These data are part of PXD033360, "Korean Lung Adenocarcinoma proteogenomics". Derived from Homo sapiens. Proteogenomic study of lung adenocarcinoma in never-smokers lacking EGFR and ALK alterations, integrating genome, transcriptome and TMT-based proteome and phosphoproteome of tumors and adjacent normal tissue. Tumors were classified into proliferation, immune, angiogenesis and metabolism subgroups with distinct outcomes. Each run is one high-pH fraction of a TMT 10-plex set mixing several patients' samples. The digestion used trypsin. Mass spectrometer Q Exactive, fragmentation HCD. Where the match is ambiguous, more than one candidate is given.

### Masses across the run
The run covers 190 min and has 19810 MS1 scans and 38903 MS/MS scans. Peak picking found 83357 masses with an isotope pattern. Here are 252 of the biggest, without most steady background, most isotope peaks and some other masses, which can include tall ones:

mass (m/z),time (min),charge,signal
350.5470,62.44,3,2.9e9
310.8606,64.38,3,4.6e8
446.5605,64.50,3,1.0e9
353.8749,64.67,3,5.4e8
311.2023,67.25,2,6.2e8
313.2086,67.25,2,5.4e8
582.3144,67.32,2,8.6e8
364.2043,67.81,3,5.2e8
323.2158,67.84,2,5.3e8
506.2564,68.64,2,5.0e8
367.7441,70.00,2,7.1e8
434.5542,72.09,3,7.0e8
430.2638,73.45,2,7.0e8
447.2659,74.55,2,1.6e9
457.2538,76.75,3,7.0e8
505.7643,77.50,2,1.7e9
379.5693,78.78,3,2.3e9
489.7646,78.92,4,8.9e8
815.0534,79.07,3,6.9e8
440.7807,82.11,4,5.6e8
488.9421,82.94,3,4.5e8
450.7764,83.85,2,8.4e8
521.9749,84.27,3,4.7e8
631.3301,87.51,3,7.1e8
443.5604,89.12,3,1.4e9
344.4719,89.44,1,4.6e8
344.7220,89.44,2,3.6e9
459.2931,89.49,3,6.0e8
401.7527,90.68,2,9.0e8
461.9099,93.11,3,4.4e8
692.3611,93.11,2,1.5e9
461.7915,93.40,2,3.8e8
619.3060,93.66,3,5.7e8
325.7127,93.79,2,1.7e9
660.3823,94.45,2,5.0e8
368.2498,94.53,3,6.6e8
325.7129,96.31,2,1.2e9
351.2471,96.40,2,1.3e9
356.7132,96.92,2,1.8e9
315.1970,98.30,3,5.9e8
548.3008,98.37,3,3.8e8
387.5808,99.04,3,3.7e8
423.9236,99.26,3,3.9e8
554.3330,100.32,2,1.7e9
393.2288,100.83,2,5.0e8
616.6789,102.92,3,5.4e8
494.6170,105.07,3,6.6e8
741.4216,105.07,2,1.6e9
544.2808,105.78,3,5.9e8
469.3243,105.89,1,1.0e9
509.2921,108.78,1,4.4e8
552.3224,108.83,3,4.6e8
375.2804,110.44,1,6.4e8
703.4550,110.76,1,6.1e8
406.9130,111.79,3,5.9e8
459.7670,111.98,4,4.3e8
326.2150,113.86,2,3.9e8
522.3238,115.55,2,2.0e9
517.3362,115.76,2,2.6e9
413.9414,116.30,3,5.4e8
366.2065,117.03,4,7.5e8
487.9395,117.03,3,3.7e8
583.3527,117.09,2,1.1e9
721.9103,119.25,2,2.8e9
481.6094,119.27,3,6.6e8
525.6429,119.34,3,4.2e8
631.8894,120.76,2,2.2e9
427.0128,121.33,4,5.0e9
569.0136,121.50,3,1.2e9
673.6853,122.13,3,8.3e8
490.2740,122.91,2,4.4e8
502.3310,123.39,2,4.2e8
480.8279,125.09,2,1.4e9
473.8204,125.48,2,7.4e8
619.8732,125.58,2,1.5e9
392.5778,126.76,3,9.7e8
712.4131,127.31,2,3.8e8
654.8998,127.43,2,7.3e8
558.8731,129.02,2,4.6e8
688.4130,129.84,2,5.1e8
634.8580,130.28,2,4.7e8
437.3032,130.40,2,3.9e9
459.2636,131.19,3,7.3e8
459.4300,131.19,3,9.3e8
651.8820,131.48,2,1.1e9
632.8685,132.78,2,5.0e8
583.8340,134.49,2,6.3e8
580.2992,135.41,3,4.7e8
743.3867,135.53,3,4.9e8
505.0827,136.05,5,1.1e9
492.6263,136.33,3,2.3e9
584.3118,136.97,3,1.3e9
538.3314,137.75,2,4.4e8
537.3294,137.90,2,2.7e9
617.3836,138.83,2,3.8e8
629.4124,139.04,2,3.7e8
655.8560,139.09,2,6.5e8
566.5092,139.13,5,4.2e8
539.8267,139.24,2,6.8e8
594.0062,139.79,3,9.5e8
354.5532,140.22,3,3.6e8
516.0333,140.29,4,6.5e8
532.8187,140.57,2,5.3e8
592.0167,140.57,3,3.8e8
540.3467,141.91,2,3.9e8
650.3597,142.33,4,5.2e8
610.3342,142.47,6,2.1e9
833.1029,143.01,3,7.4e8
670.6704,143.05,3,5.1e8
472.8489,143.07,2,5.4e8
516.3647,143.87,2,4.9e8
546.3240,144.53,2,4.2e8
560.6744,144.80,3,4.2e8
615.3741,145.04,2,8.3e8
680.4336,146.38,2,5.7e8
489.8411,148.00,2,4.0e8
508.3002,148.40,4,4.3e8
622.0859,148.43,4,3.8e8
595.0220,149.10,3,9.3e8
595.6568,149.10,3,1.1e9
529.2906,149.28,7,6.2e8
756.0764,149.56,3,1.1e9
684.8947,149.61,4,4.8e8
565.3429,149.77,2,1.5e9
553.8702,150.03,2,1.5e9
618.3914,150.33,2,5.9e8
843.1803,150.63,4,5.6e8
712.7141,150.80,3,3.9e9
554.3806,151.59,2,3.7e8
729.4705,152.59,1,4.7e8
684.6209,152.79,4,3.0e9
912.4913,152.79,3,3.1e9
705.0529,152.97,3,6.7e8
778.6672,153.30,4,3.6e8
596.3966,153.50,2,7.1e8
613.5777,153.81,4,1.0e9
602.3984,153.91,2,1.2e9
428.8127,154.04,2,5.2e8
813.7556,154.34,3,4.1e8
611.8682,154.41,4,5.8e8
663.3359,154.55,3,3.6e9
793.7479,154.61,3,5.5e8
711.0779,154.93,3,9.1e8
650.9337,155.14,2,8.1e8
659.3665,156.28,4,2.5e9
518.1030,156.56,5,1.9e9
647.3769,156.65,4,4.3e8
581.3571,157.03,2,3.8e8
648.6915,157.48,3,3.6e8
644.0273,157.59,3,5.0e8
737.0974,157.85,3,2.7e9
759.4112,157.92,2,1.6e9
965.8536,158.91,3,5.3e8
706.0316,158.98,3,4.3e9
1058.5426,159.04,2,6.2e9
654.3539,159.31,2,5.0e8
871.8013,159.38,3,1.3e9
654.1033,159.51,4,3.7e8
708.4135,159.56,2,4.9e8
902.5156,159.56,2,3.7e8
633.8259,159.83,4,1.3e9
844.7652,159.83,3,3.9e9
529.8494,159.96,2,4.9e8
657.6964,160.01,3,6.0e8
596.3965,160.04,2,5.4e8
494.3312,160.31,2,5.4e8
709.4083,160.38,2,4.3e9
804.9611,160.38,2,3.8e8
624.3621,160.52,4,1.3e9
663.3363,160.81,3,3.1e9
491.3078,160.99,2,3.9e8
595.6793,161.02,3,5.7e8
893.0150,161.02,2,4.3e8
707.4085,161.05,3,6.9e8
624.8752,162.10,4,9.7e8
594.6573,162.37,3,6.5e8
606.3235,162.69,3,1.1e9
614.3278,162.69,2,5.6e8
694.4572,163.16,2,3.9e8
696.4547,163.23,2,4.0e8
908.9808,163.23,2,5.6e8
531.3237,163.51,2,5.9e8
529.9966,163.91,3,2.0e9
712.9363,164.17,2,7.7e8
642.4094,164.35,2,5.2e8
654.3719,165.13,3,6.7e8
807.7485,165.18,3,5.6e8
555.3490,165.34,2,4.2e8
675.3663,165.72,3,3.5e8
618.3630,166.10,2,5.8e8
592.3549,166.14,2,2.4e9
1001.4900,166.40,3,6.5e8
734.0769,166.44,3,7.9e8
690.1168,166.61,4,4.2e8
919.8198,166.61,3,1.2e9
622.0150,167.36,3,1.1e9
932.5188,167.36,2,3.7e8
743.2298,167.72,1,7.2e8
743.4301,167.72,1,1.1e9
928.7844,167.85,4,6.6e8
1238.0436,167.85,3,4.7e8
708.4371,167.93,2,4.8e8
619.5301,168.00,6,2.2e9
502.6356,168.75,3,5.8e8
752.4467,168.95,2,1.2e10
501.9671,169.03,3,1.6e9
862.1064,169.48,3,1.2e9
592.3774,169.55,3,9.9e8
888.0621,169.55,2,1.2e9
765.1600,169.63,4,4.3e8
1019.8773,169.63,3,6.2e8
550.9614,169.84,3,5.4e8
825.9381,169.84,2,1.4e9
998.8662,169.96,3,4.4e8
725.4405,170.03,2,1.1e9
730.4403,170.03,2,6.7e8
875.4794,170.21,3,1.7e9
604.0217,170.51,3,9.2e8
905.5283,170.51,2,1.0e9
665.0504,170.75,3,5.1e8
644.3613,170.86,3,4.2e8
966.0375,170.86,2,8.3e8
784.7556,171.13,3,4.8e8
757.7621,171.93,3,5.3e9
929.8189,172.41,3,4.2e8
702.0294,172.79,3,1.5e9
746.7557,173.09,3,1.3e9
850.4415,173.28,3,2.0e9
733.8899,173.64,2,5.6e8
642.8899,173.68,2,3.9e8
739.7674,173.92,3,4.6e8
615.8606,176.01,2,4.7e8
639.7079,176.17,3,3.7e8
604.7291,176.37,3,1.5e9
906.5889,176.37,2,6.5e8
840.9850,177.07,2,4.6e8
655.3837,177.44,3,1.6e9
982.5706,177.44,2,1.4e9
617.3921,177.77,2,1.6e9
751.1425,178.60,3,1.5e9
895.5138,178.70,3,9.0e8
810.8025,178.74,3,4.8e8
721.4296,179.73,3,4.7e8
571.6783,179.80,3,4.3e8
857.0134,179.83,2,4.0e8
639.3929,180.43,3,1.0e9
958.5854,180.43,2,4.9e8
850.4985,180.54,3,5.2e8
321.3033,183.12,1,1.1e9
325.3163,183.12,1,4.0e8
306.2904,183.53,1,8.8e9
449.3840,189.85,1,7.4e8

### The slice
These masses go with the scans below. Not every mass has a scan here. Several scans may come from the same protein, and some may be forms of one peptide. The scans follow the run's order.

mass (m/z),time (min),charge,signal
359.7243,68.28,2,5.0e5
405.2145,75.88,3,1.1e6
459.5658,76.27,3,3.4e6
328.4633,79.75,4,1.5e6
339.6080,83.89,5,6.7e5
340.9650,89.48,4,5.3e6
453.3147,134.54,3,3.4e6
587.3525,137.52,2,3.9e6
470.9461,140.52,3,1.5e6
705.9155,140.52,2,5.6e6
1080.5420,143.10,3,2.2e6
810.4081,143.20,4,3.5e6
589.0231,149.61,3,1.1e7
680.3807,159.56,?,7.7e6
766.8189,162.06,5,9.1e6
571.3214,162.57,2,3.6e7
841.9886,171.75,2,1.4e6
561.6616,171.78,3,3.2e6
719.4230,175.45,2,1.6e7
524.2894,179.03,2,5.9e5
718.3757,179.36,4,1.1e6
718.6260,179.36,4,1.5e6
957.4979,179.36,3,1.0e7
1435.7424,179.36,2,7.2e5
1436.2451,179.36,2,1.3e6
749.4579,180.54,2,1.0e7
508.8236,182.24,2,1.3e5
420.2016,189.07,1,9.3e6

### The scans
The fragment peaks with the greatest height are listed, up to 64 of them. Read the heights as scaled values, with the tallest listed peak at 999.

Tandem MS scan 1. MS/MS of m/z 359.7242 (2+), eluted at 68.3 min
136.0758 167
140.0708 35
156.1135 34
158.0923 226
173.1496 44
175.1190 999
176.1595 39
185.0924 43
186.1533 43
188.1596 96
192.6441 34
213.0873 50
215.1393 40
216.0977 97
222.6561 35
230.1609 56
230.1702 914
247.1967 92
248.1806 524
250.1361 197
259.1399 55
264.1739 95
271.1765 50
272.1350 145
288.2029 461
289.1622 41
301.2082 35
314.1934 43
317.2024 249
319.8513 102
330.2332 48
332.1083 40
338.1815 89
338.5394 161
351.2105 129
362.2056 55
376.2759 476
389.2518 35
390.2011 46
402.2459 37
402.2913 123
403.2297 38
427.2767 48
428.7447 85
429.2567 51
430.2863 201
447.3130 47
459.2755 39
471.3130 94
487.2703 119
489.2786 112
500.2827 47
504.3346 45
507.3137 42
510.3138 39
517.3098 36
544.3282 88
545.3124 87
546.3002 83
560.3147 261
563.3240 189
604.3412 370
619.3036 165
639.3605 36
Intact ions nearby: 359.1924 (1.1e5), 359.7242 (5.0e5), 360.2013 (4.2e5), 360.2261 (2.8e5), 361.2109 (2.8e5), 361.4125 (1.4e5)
Peptide call: none found

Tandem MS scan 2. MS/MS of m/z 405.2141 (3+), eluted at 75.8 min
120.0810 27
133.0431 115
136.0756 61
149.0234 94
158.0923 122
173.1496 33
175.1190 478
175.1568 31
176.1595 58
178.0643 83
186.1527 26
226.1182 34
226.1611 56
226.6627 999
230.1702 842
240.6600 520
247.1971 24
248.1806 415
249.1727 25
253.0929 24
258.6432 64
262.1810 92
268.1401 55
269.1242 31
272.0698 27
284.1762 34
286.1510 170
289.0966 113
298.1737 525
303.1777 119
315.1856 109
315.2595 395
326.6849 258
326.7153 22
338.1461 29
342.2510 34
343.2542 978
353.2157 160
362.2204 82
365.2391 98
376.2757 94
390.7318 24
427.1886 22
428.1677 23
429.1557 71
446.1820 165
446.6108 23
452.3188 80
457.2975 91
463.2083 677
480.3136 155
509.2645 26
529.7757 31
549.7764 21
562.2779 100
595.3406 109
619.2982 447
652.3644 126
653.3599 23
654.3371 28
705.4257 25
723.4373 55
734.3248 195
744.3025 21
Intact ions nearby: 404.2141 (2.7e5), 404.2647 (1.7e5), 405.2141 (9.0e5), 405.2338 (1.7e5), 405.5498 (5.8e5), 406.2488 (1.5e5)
Peptide call: [TMT6plex]-LHDGVC[Carbamidomethyl]QR
Posterior probability: 0.99
Close rivals: -
Fragment ions:
- imm C(cam), 133.0431
- y1-17, 158.0923
- y1, 175.1190
- whole tag, 230.1702
- b2^2, 240.6600
- int(HD), 253.0929
- y2-17, 286.1510
- int(C[Carbamidomethyl]Q), 289.0966
- b3^2, 298.1737
- y2, 303.1777
- a1, 315.2595
- b4^2, 326.6849
- b1, 343.2542
- y7-18^2, 427.1886
- y3-17, 446.1820
- a2, 452.3188
- y3, 463.2083
- b2, 480.3136
- y4, 562.2779
- b3, 595.3406
- y5, 619.2982
- b4, 652.3644
- y6, 734.3248

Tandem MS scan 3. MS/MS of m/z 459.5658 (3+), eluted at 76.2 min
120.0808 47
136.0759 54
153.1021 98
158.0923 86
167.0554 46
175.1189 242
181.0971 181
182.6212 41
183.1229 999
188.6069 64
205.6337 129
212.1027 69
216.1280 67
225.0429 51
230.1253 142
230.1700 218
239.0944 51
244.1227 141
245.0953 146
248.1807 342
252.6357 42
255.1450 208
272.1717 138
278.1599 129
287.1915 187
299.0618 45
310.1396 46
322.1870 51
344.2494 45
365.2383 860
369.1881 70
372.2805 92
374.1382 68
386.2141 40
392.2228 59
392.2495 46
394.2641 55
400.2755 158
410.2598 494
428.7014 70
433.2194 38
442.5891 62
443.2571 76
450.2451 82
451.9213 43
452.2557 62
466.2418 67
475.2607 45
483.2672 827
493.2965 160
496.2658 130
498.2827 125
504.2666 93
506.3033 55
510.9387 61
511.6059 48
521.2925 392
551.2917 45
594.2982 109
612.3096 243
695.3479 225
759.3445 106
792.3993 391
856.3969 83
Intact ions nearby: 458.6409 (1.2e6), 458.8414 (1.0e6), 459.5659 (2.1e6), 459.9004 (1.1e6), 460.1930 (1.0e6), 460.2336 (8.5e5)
Peptide call: [TMT6plex]-YQPM[Oxidation]EPNPR
Posterior probability: 0.99
Close rivals: -
Fragment ions:
- imm Y, 136.0759
- y1-17, 158.0923
- y1, 175.1189
- whole tag, 230.1700
- y2-17, 255.1450
- y2, 272.1717
- a1, 365.2383
- y3-17, 369.1881
- int(PM[Oxidation]E), 374.1382
- y3, 386.2141
- y7^2, 428.7014
- y4-17, 466.2418
- y4, 483.2672
- a2, 493.2965
- b2-17, 504.2666
- b2, 521.2925
- y5-18, 594.2982
- y5, 612.3096
- y6-64, 695.3479
- y6, 759.3445
- y7-64, 792.3993
- y7, 856.3969

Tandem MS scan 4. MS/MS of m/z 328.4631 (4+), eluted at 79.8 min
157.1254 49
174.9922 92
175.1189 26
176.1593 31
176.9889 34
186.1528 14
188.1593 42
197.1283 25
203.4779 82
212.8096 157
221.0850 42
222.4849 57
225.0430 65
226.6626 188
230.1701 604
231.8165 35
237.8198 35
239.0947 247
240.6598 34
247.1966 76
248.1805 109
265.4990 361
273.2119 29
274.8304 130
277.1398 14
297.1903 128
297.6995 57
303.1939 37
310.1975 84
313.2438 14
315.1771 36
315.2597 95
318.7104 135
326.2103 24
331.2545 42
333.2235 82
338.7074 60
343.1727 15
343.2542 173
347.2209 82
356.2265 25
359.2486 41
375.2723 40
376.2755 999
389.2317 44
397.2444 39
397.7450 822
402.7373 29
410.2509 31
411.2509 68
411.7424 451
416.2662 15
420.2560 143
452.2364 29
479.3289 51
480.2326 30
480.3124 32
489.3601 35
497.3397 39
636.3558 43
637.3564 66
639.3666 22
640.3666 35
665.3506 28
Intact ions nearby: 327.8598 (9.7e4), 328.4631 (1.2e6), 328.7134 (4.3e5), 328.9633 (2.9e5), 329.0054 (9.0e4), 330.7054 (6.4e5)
Peptide call: [TMT6plex]-LHRGEIK[TMT6plex]
Posterior probability: 0.99
Close rivals: -
Fragment ions:
- b3^3, 212.8096
- whole tag, 230.1701
- b4^3, 231.8165
- b2^2, 240.6598
- b5^3, 274.8304
- b3-17^2, 310.1975
- a1, 315.2597
- b3^2, 318.7104
- b4-17^2, 338.7074
- int(RGE), 343.1727
- b1, 343.2542
- b4^2, 347.2209
- y1-17, 359.2486
- y1, 376.2755
- b5-18^2, 402.7373
- b5^2, 411.7424
- y5^2, 416.2662
- int(HRGE), 480.2326
- b2, 480.3124
- y2, 489.3601

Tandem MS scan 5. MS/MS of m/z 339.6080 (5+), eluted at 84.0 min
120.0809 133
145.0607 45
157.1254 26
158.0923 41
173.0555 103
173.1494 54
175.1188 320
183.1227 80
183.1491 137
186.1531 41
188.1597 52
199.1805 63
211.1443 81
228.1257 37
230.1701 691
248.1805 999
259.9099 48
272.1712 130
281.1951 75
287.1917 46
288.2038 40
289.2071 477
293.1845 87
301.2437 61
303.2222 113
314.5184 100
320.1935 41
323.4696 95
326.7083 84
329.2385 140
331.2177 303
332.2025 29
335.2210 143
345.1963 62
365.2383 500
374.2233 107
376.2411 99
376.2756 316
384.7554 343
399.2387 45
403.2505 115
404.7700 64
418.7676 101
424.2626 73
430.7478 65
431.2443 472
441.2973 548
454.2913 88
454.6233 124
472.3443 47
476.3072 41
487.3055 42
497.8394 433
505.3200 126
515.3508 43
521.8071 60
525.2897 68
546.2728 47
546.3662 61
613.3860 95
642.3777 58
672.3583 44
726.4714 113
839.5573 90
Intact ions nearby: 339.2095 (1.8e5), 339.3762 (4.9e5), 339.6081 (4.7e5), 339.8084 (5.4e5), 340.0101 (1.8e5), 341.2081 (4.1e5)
Peptide call: [TMT6plex]-GDSGGPLIVHK[TMT6plex]R
Posterior probability: 0.98
Close rivals: -
Fragment ions:
- y1-17, 158.0923
- y1, 175.1188
- whole tag, 230.1701
- b1, 287.1917
- y3-17^2, 326.7083
- y3^2, 335.2210
- a2, 374.2233
- y4-17^2, 376.2411
- y4^2, 384.7554
- y5^2, 441.2973
- y6^2, 497.8394
- y2-17, 515.3508
- b4, 546.2728
- y7^2, 546.3662

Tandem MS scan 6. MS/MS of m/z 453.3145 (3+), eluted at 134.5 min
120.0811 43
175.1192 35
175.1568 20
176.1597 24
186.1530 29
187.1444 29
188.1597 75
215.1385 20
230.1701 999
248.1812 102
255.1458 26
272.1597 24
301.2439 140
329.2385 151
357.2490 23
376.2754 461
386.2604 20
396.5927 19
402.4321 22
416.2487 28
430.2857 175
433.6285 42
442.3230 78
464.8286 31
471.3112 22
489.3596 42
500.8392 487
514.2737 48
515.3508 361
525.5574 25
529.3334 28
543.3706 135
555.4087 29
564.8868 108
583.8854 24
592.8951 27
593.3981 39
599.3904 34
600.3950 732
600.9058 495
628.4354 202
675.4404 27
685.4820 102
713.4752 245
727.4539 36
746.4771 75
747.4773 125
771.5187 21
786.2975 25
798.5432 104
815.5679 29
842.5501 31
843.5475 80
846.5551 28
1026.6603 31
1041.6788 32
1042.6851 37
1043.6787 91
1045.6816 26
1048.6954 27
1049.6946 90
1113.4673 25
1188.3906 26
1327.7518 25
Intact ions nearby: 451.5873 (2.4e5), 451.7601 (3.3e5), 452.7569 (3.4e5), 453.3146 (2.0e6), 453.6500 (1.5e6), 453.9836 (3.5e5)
Peptide call: [TMT6plex]-VTLGLIRK[TMT6plex]
Posterior probability: 0.99
Close rivals: -
Fragment ions:
- int(TL-28), 187.1444
- int(TL), 215.1385
- whole tag, 230.1701
- int(TLG), 272.1597
- a1, 301.2439
- b1, 329.2385
- y1, 376.2754
- b2, 430.2857
- y6^2, 464.8286
- y7^2, 515.3508
- b3, 543.3706
- b4, 600.3950
- y3-17, 628.4354
- a5, 685.4820
- b5, 713.4752
- y5-17, 798.5432
- y5, 815.5679

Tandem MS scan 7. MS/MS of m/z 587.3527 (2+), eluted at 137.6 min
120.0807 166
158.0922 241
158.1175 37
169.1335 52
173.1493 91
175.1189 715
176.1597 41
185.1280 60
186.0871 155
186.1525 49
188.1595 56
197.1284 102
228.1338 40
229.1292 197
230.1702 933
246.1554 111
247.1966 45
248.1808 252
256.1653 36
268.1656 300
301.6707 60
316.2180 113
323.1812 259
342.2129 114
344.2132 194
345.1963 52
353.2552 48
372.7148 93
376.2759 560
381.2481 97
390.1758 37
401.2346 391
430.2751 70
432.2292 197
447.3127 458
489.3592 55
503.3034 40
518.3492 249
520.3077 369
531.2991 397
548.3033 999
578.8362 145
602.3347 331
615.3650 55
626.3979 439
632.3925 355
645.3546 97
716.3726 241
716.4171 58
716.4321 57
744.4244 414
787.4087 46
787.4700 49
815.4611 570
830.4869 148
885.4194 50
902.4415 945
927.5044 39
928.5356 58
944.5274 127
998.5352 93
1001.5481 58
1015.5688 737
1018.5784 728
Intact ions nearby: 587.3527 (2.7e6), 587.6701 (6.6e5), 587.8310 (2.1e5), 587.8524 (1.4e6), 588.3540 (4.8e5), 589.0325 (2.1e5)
Peptide call: [TMT6plex]-NGFPVALAR
Posterior probability: 0.99
Close rivals: -
Fragment ions:
- imm F, 120.0807
- y1-17, 158.0922
- y1, 175.1189
- y2-17, 229.1292
- whole tag, 230.1702
- y2, 246.1554
- int(ALA), 256.1653
- int(PVA), 268.1656
- a1, 316.2180
- y3-17, 342.2129
- b1, 344.2132
- int(PVAL), 381.2481
- b2, 401.2346
- y4, 430.2751
- a3, 520.3077
- b3, 548.3033
- parent-17^2, 578.8362
- y6, 626.3979
- b4, 645.3546
- a5, 716.4321
- b5, 744.4244
- a6, 787.4700
- b6, 815.4611
- y8, 830.4869

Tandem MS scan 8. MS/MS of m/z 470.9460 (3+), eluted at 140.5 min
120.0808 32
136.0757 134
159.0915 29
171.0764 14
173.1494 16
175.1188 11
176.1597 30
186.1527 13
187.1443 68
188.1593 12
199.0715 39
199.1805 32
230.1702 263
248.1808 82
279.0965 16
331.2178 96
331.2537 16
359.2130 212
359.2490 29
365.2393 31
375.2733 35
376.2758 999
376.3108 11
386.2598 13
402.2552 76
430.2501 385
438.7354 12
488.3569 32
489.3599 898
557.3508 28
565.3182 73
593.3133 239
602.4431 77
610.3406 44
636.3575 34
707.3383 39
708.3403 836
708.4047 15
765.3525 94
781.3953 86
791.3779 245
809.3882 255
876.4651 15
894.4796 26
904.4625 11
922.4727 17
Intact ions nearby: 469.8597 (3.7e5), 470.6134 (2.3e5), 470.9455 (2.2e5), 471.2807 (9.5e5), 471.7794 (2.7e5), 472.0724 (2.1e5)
Peptide call: [TMT6plex]-EAYDTLIK[TMT6plex]
Posterior probability: 0.99
Close rivals: -
Fragment ions:
- imm Y, 136.0757
- whole tag, 230.1702
- int(YD), 279.0965
- a1, 331.2178
- b1, 359.2130
- y1-17, 359.2490
- y1, 376.2758
- a2, 402.2552
- b2, 430.2501
- y2, 489.3599
- a3, 565.3182
- b3, 593.3133
- y3, 602.4431
- b4, 708.3403
- a5, 781.3953
- b5-18, 791.3779
- b5, 809.3882
- a6, 894.4796
- b6-18, 904.4625
- b6, 922.4727

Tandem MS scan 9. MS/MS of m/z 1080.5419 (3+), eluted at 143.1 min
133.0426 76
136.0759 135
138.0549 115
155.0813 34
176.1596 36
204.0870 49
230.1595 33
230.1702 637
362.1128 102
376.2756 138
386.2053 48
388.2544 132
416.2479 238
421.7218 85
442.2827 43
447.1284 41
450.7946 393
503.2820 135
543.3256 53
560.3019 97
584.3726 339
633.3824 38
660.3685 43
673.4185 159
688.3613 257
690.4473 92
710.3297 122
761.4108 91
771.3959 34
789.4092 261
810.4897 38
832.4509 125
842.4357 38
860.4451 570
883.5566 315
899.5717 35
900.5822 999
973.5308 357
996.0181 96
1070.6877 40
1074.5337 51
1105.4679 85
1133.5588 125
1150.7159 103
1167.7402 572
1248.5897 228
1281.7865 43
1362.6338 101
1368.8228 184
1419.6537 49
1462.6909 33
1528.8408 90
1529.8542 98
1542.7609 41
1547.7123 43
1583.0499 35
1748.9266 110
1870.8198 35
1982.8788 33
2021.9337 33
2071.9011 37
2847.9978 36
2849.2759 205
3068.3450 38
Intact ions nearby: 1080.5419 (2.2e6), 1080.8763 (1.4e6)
Peptide call: [TMT6plex]-WSGQTAIC[Carbamidomethyl]DNGAGYC[Carbamidomethyl]SNPGIPIGTRK[TMT6plex] picked at isotope +1
Posterior probability: 0.99
Close rivals: -
Fragment ions:
- imm C(cam), 133.0426
- imm Y, 136.0759
- int(PG), 155.0813
- whole tag, 230.1702
- int(C[Carbamidomethyl]SN), 362.1128
- y1, 376.2756
- a1, 388.2544
- b1, 416.2479
- y6-17^2, 442.2827
- int(C[Carbamidomethyl]DNG), 447.1284
- y6^2, 450.7946
- b2, 503.2820
- b3, 560.3019
- y9^2, 584.3726
- a4, 660.3685
- y4-17, 673.4185
- b4, 688.3613
- y4, 690.4473
- a5, 761.4108
- b5-18, 771.3959
- b5, 789.4092
- a6, 832.4509
- b6-18, 842.4357
- b6, 860.4451
- y6-17, 883.5566
- y6, 900.5822
- b7, 973.5308
- y17^2, 996.0181
- y8, 1070.6877
- parent-17^3, 1074.5337
- b8, 1133.5588
- y9-17, 1150.7159
- y9, 1167.7402
- b9, 1248.5897
- y10, 1281.7865
- b10, 1362.6338
- y11, 1368.8228
- b11, 1419.6537
- y12, 1528.8408
- y12 isotope, 1529.8542
- b13, 1547.7123
- y14, 1748.9266
- b15, 1870.8198

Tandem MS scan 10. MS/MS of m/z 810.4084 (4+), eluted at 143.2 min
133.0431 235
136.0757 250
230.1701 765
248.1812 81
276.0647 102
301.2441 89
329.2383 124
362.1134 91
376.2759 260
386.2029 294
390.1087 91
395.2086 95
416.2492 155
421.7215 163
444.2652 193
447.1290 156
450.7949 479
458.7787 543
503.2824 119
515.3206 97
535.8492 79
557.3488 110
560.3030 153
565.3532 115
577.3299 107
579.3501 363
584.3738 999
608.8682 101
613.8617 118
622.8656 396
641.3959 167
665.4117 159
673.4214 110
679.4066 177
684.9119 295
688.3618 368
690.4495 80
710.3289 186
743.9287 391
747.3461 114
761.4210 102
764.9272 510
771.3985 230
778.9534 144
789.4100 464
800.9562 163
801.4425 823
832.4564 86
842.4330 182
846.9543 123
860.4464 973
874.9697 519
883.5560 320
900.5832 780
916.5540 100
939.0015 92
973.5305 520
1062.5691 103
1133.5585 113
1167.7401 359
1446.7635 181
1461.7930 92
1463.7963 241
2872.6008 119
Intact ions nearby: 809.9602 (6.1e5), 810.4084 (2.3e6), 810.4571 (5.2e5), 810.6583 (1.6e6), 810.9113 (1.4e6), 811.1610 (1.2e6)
Peptide call: [TMT6plex]-WSGQTAIC[Carbamidomethyl]DNGAGYC[Carbamidomethyl]SNPGIPIGTRK[TMT6plex]
Posterior probability: 0.99
Close rivals: -
Fragment ions:
- imm C(cam), 133.0431
- imm Y, 136.0757
- whole tag, 230.1701
- int(C[Carbamidomethyl]D), 276.0647
- int(C[Carbamidomethyl]SN), 362.1134
- y1, 376.2759
- int(C[Carbamidomethyl]DN), 390.1087
- b1, 416.2492
- int(C[Carbamidomethyl]DNG), 447.1290
- y6^2, 450.7949
- b2, 503.2824
- y8^2, 535.8492
- b3, 560.3030
- y9^2, 584.3738
- y10^2, 641.3959
- y4-17, 673.4214
- y11^2, 684.9119
- b4, 688.3618
- y4, 690.4495
- y12^2, 764.9272
- b5-18, 771.3985
- b5, 789.4100
- a6, 832.4564
- b6-18, 842.4330
- b6, 860.4464
- y14^2, 874.9697
- y6-17, 883.5560
- y6, 900.5832
- y16^2, 939.0015
- b7, 973.5305
- b8, 1133.5585
- y9, 1167.7401

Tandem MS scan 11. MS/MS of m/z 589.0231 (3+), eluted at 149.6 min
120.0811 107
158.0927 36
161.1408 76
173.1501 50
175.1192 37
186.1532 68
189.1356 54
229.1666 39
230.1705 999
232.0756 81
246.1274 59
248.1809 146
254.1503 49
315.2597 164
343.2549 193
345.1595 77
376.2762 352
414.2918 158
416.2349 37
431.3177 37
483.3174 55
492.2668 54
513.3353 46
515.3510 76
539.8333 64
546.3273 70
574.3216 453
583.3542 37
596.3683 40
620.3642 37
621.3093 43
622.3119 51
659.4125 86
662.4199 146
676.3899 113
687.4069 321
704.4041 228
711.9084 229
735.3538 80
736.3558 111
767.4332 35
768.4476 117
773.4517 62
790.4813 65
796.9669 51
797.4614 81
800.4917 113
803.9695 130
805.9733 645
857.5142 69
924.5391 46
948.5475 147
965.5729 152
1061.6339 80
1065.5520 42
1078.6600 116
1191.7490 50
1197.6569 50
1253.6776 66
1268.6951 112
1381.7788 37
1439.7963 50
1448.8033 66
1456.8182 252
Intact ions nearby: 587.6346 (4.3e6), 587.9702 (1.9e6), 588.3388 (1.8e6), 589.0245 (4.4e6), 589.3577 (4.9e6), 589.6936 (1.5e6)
Peptide call: [TMT6plex]-LAC[Carbamidomethyl]IIGTQFRK[TMT6plex]
Posterior probability: 0.99
Close rivals: -
Fragment ions:
- imm F, 120.0811
- whole tag, 230.1705
- int(AC[Carbamidomethyl]), 232.0756
- a1, 315.2597
- b1, 343.2549
- int(AC[Carbamidomethyl]I), 345.1595
- y1, 376.2762
- b2, 414.2918
- y2-17, 515.3510
- y7^2, 539.8333
- a3, 546.3273
- b3, 574.3216
- parent-17^3, 583.3542
- a4, 659.4125
- y3-17, 662.4199
- y9^2, 676.3899
- b4, 687.4069
- y10^2, 711.9084
- y4-17, 790.4813
- b5, 800.4917
- b6, 857.5142
- y6-17, 948.5475
- y6, 965.5729
- y7-17, 1061.6339
- y7, 1078.6600
- y8, 1191.7490

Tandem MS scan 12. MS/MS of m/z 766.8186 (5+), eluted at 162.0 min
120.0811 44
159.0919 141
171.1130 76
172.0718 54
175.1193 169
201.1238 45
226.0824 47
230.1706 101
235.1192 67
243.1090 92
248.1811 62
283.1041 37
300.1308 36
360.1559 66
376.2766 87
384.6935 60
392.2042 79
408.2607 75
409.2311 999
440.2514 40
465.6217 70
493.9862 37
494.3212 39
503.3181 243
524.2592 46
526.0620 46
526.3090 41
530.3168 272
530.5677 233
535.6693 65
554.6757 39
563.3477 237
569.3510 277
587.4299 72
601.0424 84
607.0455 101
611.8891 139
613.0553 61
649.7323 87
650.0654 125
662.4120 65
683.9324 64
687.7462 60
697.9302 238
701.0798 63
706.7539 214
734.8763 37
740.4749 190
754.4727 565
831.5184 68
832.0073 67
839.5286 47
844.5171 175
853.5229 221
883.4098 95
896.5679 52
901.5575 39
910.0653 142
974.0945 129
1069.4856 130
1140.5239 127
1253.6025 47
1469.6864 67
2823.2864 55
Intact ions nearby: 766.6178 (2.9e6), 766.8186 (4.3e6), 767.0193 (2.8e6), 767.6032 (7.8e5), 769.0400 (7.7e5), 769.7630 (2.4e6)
Peptide call: [TMT6plex]-K[TMT6plex]PGRLPDTALPTLQNGAAVTDLAWDPFDPHR picked at isotope +2
Posterior probability: 0.90
Close rivals: [TMT6plex]-K[TMT6plex]PGRLPDTALPTLQN[Deamidated]GAAVTDLAWDPFDPHR picked at isotope +1 (0.10)
The extra dalton could be deamidation or an isotope peak.
Fragment ions (first sequence):
- imm F, 120.0811
- imm W, 159.0919
- int(AV), 171.1130
- int(NG), 172.0718
- y1, 175.1193
- int(VT), 201.1238
- whole tag, 230.1706
- int(PH), 235.1192
- int(QN), 243.1090
- int(QNG), 300.1308
- int(DPF), 360.1559
- y6^2, 384.6935
- y3-17, 392.2042
- b7^3, 408.2607
- y3, 409.2311
- int(PTLQ), 440.2514
- b9^3, 465.6217
- b10^3, 503.3181
- y4, 524.2592
- b11^3, 535.6693
- b12^3, 569.3510
- b1, 587.4299
- b13^3, 607.0455
- b7^2, 611.8891
- b14^3, 649.7323
- b14^3 isotope, 650.0654
- b8^2, 662.4120
- b15^3, 687.7462
- b9^2, 697.9302
- b16^3, 706.7539
- b10^2, 754.4727
- b12-18^2, 844.5171
- b12^2, 853.5229
- y7, 883.4098
- b13-17^2, 901.5575
- b13^2, 910.0653
- b14^2, 974.0945
- y8, 1069.4856
- y9, 1140.5239
- y10, 1253.6025
- y12, 1469.6864

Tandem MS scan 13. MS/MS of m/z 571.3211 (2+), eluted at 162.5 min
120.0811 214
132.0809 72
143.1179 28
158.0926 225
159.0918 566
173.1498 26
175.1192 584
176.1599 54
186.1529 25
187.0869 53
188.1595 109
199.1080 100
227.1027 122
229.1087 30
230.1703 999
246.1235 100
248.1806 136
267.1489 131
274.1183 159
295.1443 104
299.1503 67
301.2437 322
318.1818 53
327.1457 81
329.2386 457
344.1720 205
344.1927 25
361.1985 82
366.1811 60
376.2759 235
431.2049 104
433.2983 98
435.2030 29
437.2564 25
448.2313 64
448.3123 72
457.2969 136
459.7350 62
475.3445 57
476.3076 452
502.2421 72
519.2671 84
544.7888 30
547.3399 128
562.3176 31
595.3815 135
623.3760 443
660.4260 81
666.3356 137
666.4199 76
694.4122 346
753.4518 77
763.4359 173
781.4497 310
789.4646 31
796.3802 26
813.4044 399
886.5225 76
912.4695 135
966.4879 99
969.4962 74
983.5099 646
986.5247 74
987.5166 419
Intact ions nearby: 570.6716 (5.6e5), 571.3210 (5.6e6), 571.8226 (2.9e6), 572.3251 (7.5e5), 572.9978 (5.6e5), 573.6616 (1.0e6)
Peptide call: [TMT6plex]-VFFASWR
Posterior probability: 0.99
Close rivals: -
Fragment ions:
- imm F, 120.0811
- y1-17, 158.0926
- imm W, 159.0918
- y1, 175.1192
- whole tag, 230.1703
- int(SW-28), 246.1235
- int(FF-28), 267.1489
- int(SW), 274.1183
- int(FF), 295.1443
- a1, 301.2437
- b1, 329.2386
- y2-17, 344.1720
- y2, 361.1985
- int(FFA), 366.1811
- y3-17, 431.2049
- y3, 448.2313
- a2, 448.3123
- b2, 476.3076
- y4-17, 502.2421
- y4, 519.2671
- parent-18^2, 562.3176
- a3, 595.3815
- b3, 623.3760
- y5, 666.3356
- a4, 666.4199
- b4, 694.4122
- a5, 753.4518
- b5-18, 763.4359
- b5, 781.4497
- y6-17, 796.3802
- y6, 813.4044

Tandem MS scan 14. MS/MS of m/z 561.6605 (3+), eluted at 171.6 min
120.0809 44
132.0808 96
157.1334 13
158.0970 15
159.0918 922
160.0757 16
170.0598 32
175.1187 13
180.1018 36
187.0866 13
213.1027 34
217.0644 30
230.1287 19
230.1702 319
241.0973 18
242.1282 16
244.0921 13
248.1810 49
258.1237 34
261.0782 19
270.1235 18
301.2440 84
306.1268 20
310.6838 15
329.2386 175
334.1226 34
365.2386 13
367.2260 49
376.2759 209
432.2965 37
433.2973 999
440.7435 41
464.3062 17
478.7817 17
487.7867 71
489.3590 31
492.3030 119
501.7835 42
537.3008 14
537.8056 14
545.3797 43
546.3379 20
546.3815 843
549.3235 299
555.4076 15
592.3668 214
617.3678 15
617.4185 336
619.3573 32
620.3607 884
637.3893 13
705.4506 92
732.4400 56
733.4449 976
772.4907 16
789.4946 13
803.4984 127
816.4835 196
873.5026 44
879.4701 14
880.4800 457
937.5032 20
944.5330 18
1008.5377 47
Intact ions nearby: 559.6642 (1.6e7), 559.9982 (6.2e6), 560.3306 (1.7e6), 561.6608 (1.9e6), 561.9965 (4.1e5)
Peptide call: [TMT6plex]-VYGALM[Oxidation]WALGK[TMT6plex]
Posterior probability: 0.99
Close rivals: -
Fragment ions:
- imm W, 159.0918
- int(WA-28), 230.1287
- whole tag, 230.1702
- int(WA), 258.1237
- a1, 301.2440
- int(M[Oxidation]W-28), 306.1268
- b1, 329.2386
- int(M[Oxidation]W), 334.1226
- y1, 376.2759
- y2, 433.2973
- a2, 464.3062
- b2, 492.3030
- y3, 546.3815
- b3, 549.3235
- a4, 592.3668
- y4, 617.4185
- b4, 620.3607
- a5, 705.4506
- b5, 733.4449
- y5, 803.4984
- b6-64, 816.4835
- b6, 880.4800

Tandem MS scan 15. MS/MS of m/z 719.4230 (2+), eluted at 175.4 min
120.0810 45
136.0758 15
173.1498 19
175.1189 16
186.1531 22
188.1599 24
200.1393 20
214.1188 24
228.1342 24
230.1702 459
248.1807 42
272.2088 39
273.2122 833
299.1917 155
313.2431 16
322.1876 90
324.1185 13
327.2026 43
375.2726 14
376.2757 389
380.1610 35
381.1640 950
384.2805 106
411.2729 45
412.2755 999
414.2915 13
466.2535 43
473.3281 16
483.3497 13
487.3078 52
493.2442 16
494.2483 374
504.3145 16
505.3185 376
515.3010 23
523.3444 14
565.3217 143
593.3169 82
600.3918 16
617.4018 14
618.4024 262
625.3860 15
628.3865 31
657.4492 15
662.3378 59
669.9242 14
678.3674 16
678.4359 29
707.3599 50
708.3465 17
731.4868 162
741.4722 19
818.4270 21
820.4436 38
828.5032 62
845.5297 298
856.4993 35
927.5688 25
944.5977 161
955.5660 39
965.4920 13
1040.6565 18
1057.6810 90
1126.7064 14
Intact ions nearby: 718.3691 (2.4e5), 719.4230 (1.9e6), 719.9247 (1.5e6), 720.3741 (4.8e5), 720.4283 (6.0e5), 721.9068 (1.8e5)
Peptide call: [TMT6plex]-C[Trioxidation]LVNLIEK[TMT6plex]
Posterior probability: 0.90
Close rivals: -
Fragment ions:
- int(NL-28), 200.1393
- int(VN), 214.1188
- int(NL), 228.1342
- whole tag, 230.1702
- int(LVN), 327.2026
- y1, 376.2757
- b1, 381.1640
- a2, 466.2535
- y2-18, 487.3078
- b2, 494.2483
- y2, 505.3185
- a3, 565.3217
- b3, 593.3169
- y3-18, 600.3918
- y3, 618.4024
- b4, 707.3599
- y4, 731.4868
- b5, 820.4436
- y5-17, 828.5032
- y5, 845.5297
- y6-17, 927.5688
- y6, 944.5977
- y7-17, 1040.6565
- y7, 1057.6810

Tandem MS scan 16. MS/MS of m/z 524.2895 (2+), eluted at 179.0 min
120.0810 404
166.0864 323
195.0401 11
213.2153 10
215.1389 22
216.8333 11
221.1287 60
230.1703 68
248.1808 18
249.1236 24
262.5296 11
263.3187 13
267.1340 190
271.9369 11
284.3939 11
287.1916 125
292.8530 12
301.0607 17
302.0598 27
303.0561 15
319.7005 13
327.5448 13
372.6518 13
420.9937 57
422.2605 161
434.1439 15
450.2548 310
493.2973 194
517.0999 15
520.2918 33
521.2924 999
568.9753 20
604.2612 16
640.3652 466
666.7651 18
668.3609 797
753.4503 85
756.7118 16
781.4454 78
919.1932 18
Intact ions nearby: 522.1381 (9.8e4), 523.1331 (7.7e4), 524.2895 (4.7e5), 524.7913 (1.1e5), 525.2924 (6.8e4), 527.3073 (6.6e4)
Peptide call: [TMT6plex]-GYAFITF
Posterior probability: 0.99
Close rivals: -
Fragment ions:
- imm F, 120.0810
- y1, 166.0864
- int(IT), 215.1389
- whole tag, 230.1703
- y2-18, 249.1236
- y2, 267.1340
- b1, 287.1916
- a2, 422.2605
- b2, 450.2548
- a3, 493.2973
- b3, 521.2924
- a4, 640.3652
- b4, 668.3609
- a5, 753.4503
- b5, 781.4454

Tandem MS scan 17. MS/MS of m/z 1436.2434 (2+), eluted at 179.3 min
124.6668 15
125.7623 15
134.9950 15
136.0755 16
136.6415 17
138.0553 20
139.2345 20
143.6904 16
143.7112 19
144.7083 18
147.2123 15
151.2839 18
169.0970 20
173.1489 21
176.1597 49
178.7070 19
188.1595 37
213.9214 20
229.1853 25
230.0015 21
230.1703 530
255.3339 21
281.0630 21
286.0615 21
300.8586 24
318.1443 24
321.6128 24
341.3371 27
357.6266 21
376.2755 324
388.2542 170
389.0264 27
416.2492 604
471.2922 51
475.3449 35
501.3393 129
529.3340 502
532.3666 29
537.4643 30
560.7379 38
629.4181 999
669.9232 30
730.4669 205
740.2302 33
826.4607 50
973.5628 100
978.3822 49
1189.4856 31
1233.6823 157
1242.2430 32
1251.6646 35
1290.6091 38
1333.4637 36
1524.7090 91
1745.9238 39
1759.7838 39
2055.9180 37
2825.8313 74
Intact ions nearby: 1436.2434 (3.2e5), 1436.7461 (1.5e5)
Peptide call: [TMT6plex]-WLPAEYEDGFSLPYGWTPGVK[TMT6plex] picked at isotope +1
Posterior probability: 0.99
Close rivals: -
Fragment ions:
- imm Y, 136.0755
- int(PA), 169.0970
- whole tag, 230.1703
- int(PYG), 318.1443
- y1, 376.2755
- a1, 388.2542
- b1, 416.2492
- y2, 475.3449
- a2, 501.3393
- b2, 529.3340
- y3, 532.3666
- y4, 629.4181
- y5, 730.4669
- b5, 826.4607
- y7, 973.5628
- y9, 1233.6823
- b9, 1290.6091
- b11, 1524.7090

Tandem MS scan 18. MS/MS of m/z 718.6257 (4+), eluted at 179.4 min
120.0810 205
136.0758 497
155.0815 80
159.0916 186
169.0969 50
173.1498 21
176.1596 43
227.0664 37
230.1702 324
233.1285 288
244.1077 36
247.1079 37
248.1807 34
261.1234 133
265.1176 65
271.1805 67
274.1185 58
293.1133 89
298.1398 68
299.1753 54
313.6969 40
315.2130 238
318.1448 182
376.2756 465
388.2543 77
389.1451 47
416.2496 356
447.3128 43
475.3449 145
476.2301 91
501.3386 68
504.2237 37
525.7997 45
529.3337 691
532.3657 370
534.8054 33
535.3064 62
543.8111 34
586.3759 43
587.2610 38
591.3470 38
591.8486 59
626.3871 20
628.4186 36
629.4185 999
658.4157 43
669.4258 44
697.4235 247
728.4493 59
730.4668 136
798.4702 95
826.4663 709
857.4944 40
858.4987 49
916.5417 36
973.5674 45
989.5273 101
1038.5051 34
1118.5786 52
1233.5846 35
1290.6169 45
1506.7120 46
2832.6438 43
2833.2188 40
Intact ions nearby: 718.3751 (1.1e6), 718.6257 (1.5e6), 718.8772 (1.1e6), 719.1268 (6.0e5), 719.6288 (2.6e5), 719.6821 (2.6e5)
Peptide call: [TMT6plex]-WLPAEYEDGFSLPYGWTPGVK[TMT6plex] picked at isotope +1
Posterior probability: 0.99
Close rivals: -
Fragment ions:
- imm F, 120.0810
- imm Y, 136.0758
- int(PG), 155.0815
- imm W, 159.0916
- int(PA), 169.0969
- whole tag, 230.1702
- int(PY-28), 233.1285
- int(GW), 244.1077
- int(PY), 261.1234
- int(EY-28), 265.1176
- int(EY), 293.1133
- int(PAE), 298.1398
- y4^2, 315.2130
- int(PYG), 318.1448
- y1, 376.2756
- a1, 388.2543
- b1, 416.2496
- y2, 475.3449
- a2, 501.3386
- int(PYGW), 504.2237
- b2, 529.3337
- y3, 532.3657
- b3, 626.3871
- y4, 629.4185
- a4, 669.4258
- b4, 697.4235
- y5, 730.4668
- a5, 798.4702
- b5, 826.4663
- y6, 916.5417
- y7, 973.5674
- b6, 989.5273
- b7, 1118.5786
- b9, 1290.6169
- b11-18, 1506.7120

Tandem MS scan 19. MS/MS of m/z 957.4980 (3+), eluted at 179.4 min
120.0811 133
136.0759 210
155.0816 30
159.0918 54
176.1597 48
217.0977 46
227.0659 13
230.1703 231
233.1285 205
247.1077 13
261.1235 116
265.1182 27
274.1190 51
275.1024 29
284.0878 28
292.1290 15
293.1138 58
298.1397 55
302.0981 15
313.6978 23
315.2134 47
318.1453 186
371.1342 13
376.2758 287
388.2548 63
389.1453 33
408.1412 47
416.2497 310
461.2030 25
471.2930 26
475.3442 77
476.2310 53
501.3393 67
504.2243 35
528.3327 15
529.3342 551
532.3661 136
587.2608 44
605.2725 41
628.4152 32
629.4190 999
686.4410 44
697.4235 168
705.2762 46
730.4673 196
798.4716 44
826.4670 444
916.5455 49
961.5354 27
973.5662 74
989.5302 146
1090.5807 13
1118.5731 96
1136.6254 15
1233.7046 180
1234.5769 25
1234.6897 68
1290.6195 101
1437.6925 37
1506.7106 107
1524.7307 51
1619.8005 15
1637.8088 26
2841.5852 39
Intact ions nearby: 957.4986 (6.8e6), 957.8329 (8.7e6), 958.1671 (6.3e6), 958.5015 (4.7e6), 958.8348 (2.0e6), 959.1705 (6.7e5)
Peptide call: [TMT6plex]-WLPAEYEDGFSLPYGWTPGVK[TMT6plex]
Posterior probability: 0.99
Close rivals: -
Fragment ions:
- imm F, 120.0811
- imm Y, 136.0759
- int(PG), 155.0816
- imm W, 159.0918
- whole tag, 230.1703
- int(PY-28), 233.1285
- int(PY), 261.1235
- int(EY-28), 265.1182
- int(GFS-18), 274.1190
- int(EY-18), 275.1024
- int(EDG-18), 284.0878
- int(GFS), 292.1290
- int(EY), 293.1138
- int(PAE), 298.1397
- int(EDG), 302.0981
- y4^2, 315.2134
- int(PYG), 318.1453
- y1, 376.2758
- a1, 388.2548
- int(YED), 408.1412
- b1, 416.2497
- int(PAEY), 461.2030
- y2, 475.3442
- a2, 501.3393
- int(PYGW), 504.2243
- b2, 529.3342
- y3, 532.3661
- int(PYGWT), 605.2725
- y4, 629.4190
- b4, 697.4235
- int(PAEYED), 705.2762
- y5, 730.4673
- a5, 798.4716
- b5, 826.4670
- y6, 916.5455
- a6, 961.5354
- y7, 973.5662
- b6, 989.5302
- a7, 1090.5807
- b7, 1118.5731
- y8, 1136.6254
- b9, 1290.6195
- b10, 1437.6925
- b11-18, 1506.7106
- b11, 1524.7307
- b12-18, 1619.8005
- b12, 1637.8088

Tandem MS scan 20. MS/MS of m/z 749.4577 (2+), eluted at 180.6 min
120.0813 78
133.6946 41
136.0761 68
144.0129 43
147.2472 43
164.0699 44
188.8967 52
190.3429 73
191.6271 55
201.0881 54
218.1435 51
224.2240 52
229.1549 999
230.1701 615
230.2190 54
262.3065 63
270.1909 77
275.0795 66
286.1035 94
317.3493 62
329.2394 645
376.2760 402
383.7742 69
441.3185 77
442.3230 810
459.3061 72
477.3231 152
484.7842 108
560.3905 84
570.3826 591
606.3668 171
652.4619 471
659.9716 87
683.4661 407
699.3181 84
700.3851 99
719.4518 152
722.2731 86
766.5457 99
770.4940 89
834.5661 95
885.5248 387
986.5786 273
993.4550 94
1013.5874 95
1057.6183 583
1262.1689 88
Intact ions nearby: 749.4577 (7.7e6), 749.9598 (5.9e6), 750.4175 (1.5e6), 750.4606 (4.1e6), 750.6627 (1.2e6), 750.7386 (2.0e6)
Peptide call: [TMT6plex]-VLQLSDTAIVPI
Posterior probability: 0.99
Close rivals: -
Fragment ions:
- y2, 229.1549
- whole tag, 230.1701
- b1, 329.2394
- b2, 442.3230
- b3, 570.3826
- b4, 683.4661
- b5, 770.4940
- b6, 885.5248
- b7, 986.5786
- b8, 1057.6183

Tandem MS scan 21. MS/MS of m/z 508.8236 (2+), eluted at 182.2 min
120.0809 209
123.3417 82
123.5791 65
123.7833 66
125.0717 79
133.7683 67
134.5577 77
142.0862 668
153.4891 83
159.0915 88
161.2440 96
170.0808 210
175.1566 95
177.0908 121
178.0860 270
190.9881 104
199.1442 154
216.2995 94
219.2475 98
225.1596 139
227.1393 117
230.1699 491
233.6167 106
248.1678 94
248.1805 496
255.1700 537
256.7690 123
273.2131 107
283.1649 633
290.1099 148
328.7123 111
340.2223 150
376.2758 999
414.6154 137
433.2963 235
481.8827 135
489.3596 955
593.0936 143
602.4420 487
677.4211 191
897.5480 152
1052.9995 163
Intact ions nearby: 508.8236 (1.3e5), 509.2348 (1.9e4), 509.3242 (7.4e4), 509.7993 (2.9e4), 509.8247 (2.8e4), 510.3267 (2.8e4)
Peptide call: no reliable match

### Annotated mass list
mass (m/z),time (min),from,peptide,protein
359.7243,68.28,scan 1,unassigned,-
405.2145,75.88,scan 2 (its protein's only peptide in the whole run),[TMT6plex]-LHDGVC[Carbamidomethyl]QR,C9orf85 (rests on one peptide)
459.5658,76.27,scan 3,[TMT6plex]-YQPM[Oxidation]EPNPR,MPO
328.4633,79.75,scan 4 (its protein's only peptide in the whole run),[TMT6plex]-LHRGEIK[TMT6plex],RMND1 (rests on one peptide)
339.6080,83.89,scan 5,[TMT6plex]-GDSGGPLIVHK[TMT6plex]R,CFB
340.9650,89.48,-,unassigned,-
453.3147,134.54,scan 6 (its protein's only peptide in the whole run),[TMT6plex]-VTLGLIRK[TMT6plex],EXOSC3 (rests on one peptide)
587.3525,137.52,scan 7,[TMT6plex]-NGFPVALAR,MPO
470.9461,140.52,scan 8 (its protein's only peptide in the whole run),[TMT6plex]-EAYDTLIK[TMT6plex],FAS (rests on one peptide)
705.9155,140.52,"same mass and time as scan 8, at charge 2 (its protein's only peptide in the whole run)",[TMT6plex]-EAYDTLIK[TMT6plex],FAS (rests on one peptide)
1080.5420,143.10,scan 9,[TMT6plex]-WSGQTAIC[Carbamidomethyl]DNGAGYC[Carbamidomethyl]SNPGIPIGTRK[TMT6plex] picked at isotope +1,CFB
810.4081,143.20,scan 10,[TMT6plex]-WSGQTAIC[Carbamidomethyl]DNGAGYC[Carbamidomethyl]SNPGIPIGTRK[TMT6plex],CFB
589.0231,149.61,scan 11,[TMT6plex]-LAC[Carbamidomethyl]IIGTQFRK[TMT6plex],MPO
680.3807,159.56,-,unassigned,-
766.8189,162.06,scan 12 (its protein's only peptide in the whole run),[TMT6plex]-K[TMT6plex]PGRLPDTALPTLQNGAAVTDLAWDPFDPHR picked at isotope +2,CORO7 (rests on one peptide)
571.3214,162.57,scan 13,[TMT6plex]-VFFASWR,MPO
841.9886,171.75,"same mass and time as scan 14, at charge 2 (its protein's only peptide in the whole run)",[TMT6plex]-VYGALM[Oxidation]WALGK[TMT6plex],EHD2 (rests on one peptide)
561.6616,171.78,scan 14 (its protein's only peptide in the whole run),[TMT6plex]-VYGALM[Oxidation]WALGK[TMT6plex],EHD2 (rests on one peptide)
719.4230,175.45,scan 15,[TMT6plex]-C[Trioxidation]LVNLIEK[TMT6plex],CFB
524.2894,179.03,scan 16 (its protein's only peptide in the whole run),[TMT6plex]-GYAFITF,HNRNPR (rests on one peptide)
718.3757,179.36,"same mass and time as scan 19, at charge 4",[TMT6plex]-WLPAEYEDGFSLPYGWTPGVK[TMT6plex],MPO
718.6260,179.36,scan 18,[TMT6plex]-WLPAEYEDGFSLPYGWTPGVK[TMT6plex] picked at isotope +1,MPO
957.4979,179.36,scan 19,[TMT6plex]-WLPAEYEDGFSLPYGWTPGVK[TMT6plex],MPO
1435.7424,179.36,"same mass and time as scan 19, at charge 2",[TMT6plex]-WLPAEYEDGFSLPYGWTPGVK[TMT6plex],MPO
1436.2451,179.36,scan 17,[TMT6plex]-WLPAEYEDGFSLPYGWTPGVK[TMT6plex] picked at isotope +1,MPO
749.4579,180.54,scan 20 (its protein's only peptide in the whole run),[TMT6plex]-VLQLSDTAIVPI,CORO7 (rests on one peptide)
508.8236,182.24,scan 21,unassigned,-
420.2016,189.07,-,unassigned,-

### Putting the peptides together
- Scans 3, 7, 11, 13, 17, 18 and 19: 5 peptides of Myeloperoxidase (MPO, P05164). These scans cover residues 198-218, 220-228, 516-524, 530-536 and 661-671 of its 745 residues.
- Scans 5, 9, 10 and 15: 3 peptides of Complement factor B (CFB, P00751). These scans cover residues 151-176, 292-299 and 697-708 of its 764 residues.
- Scans 12 and 20: 2 peptides of Coronin-7 (CORO7, P57737). These scans cover residues 330-341 and 529-559 of its 925 residues.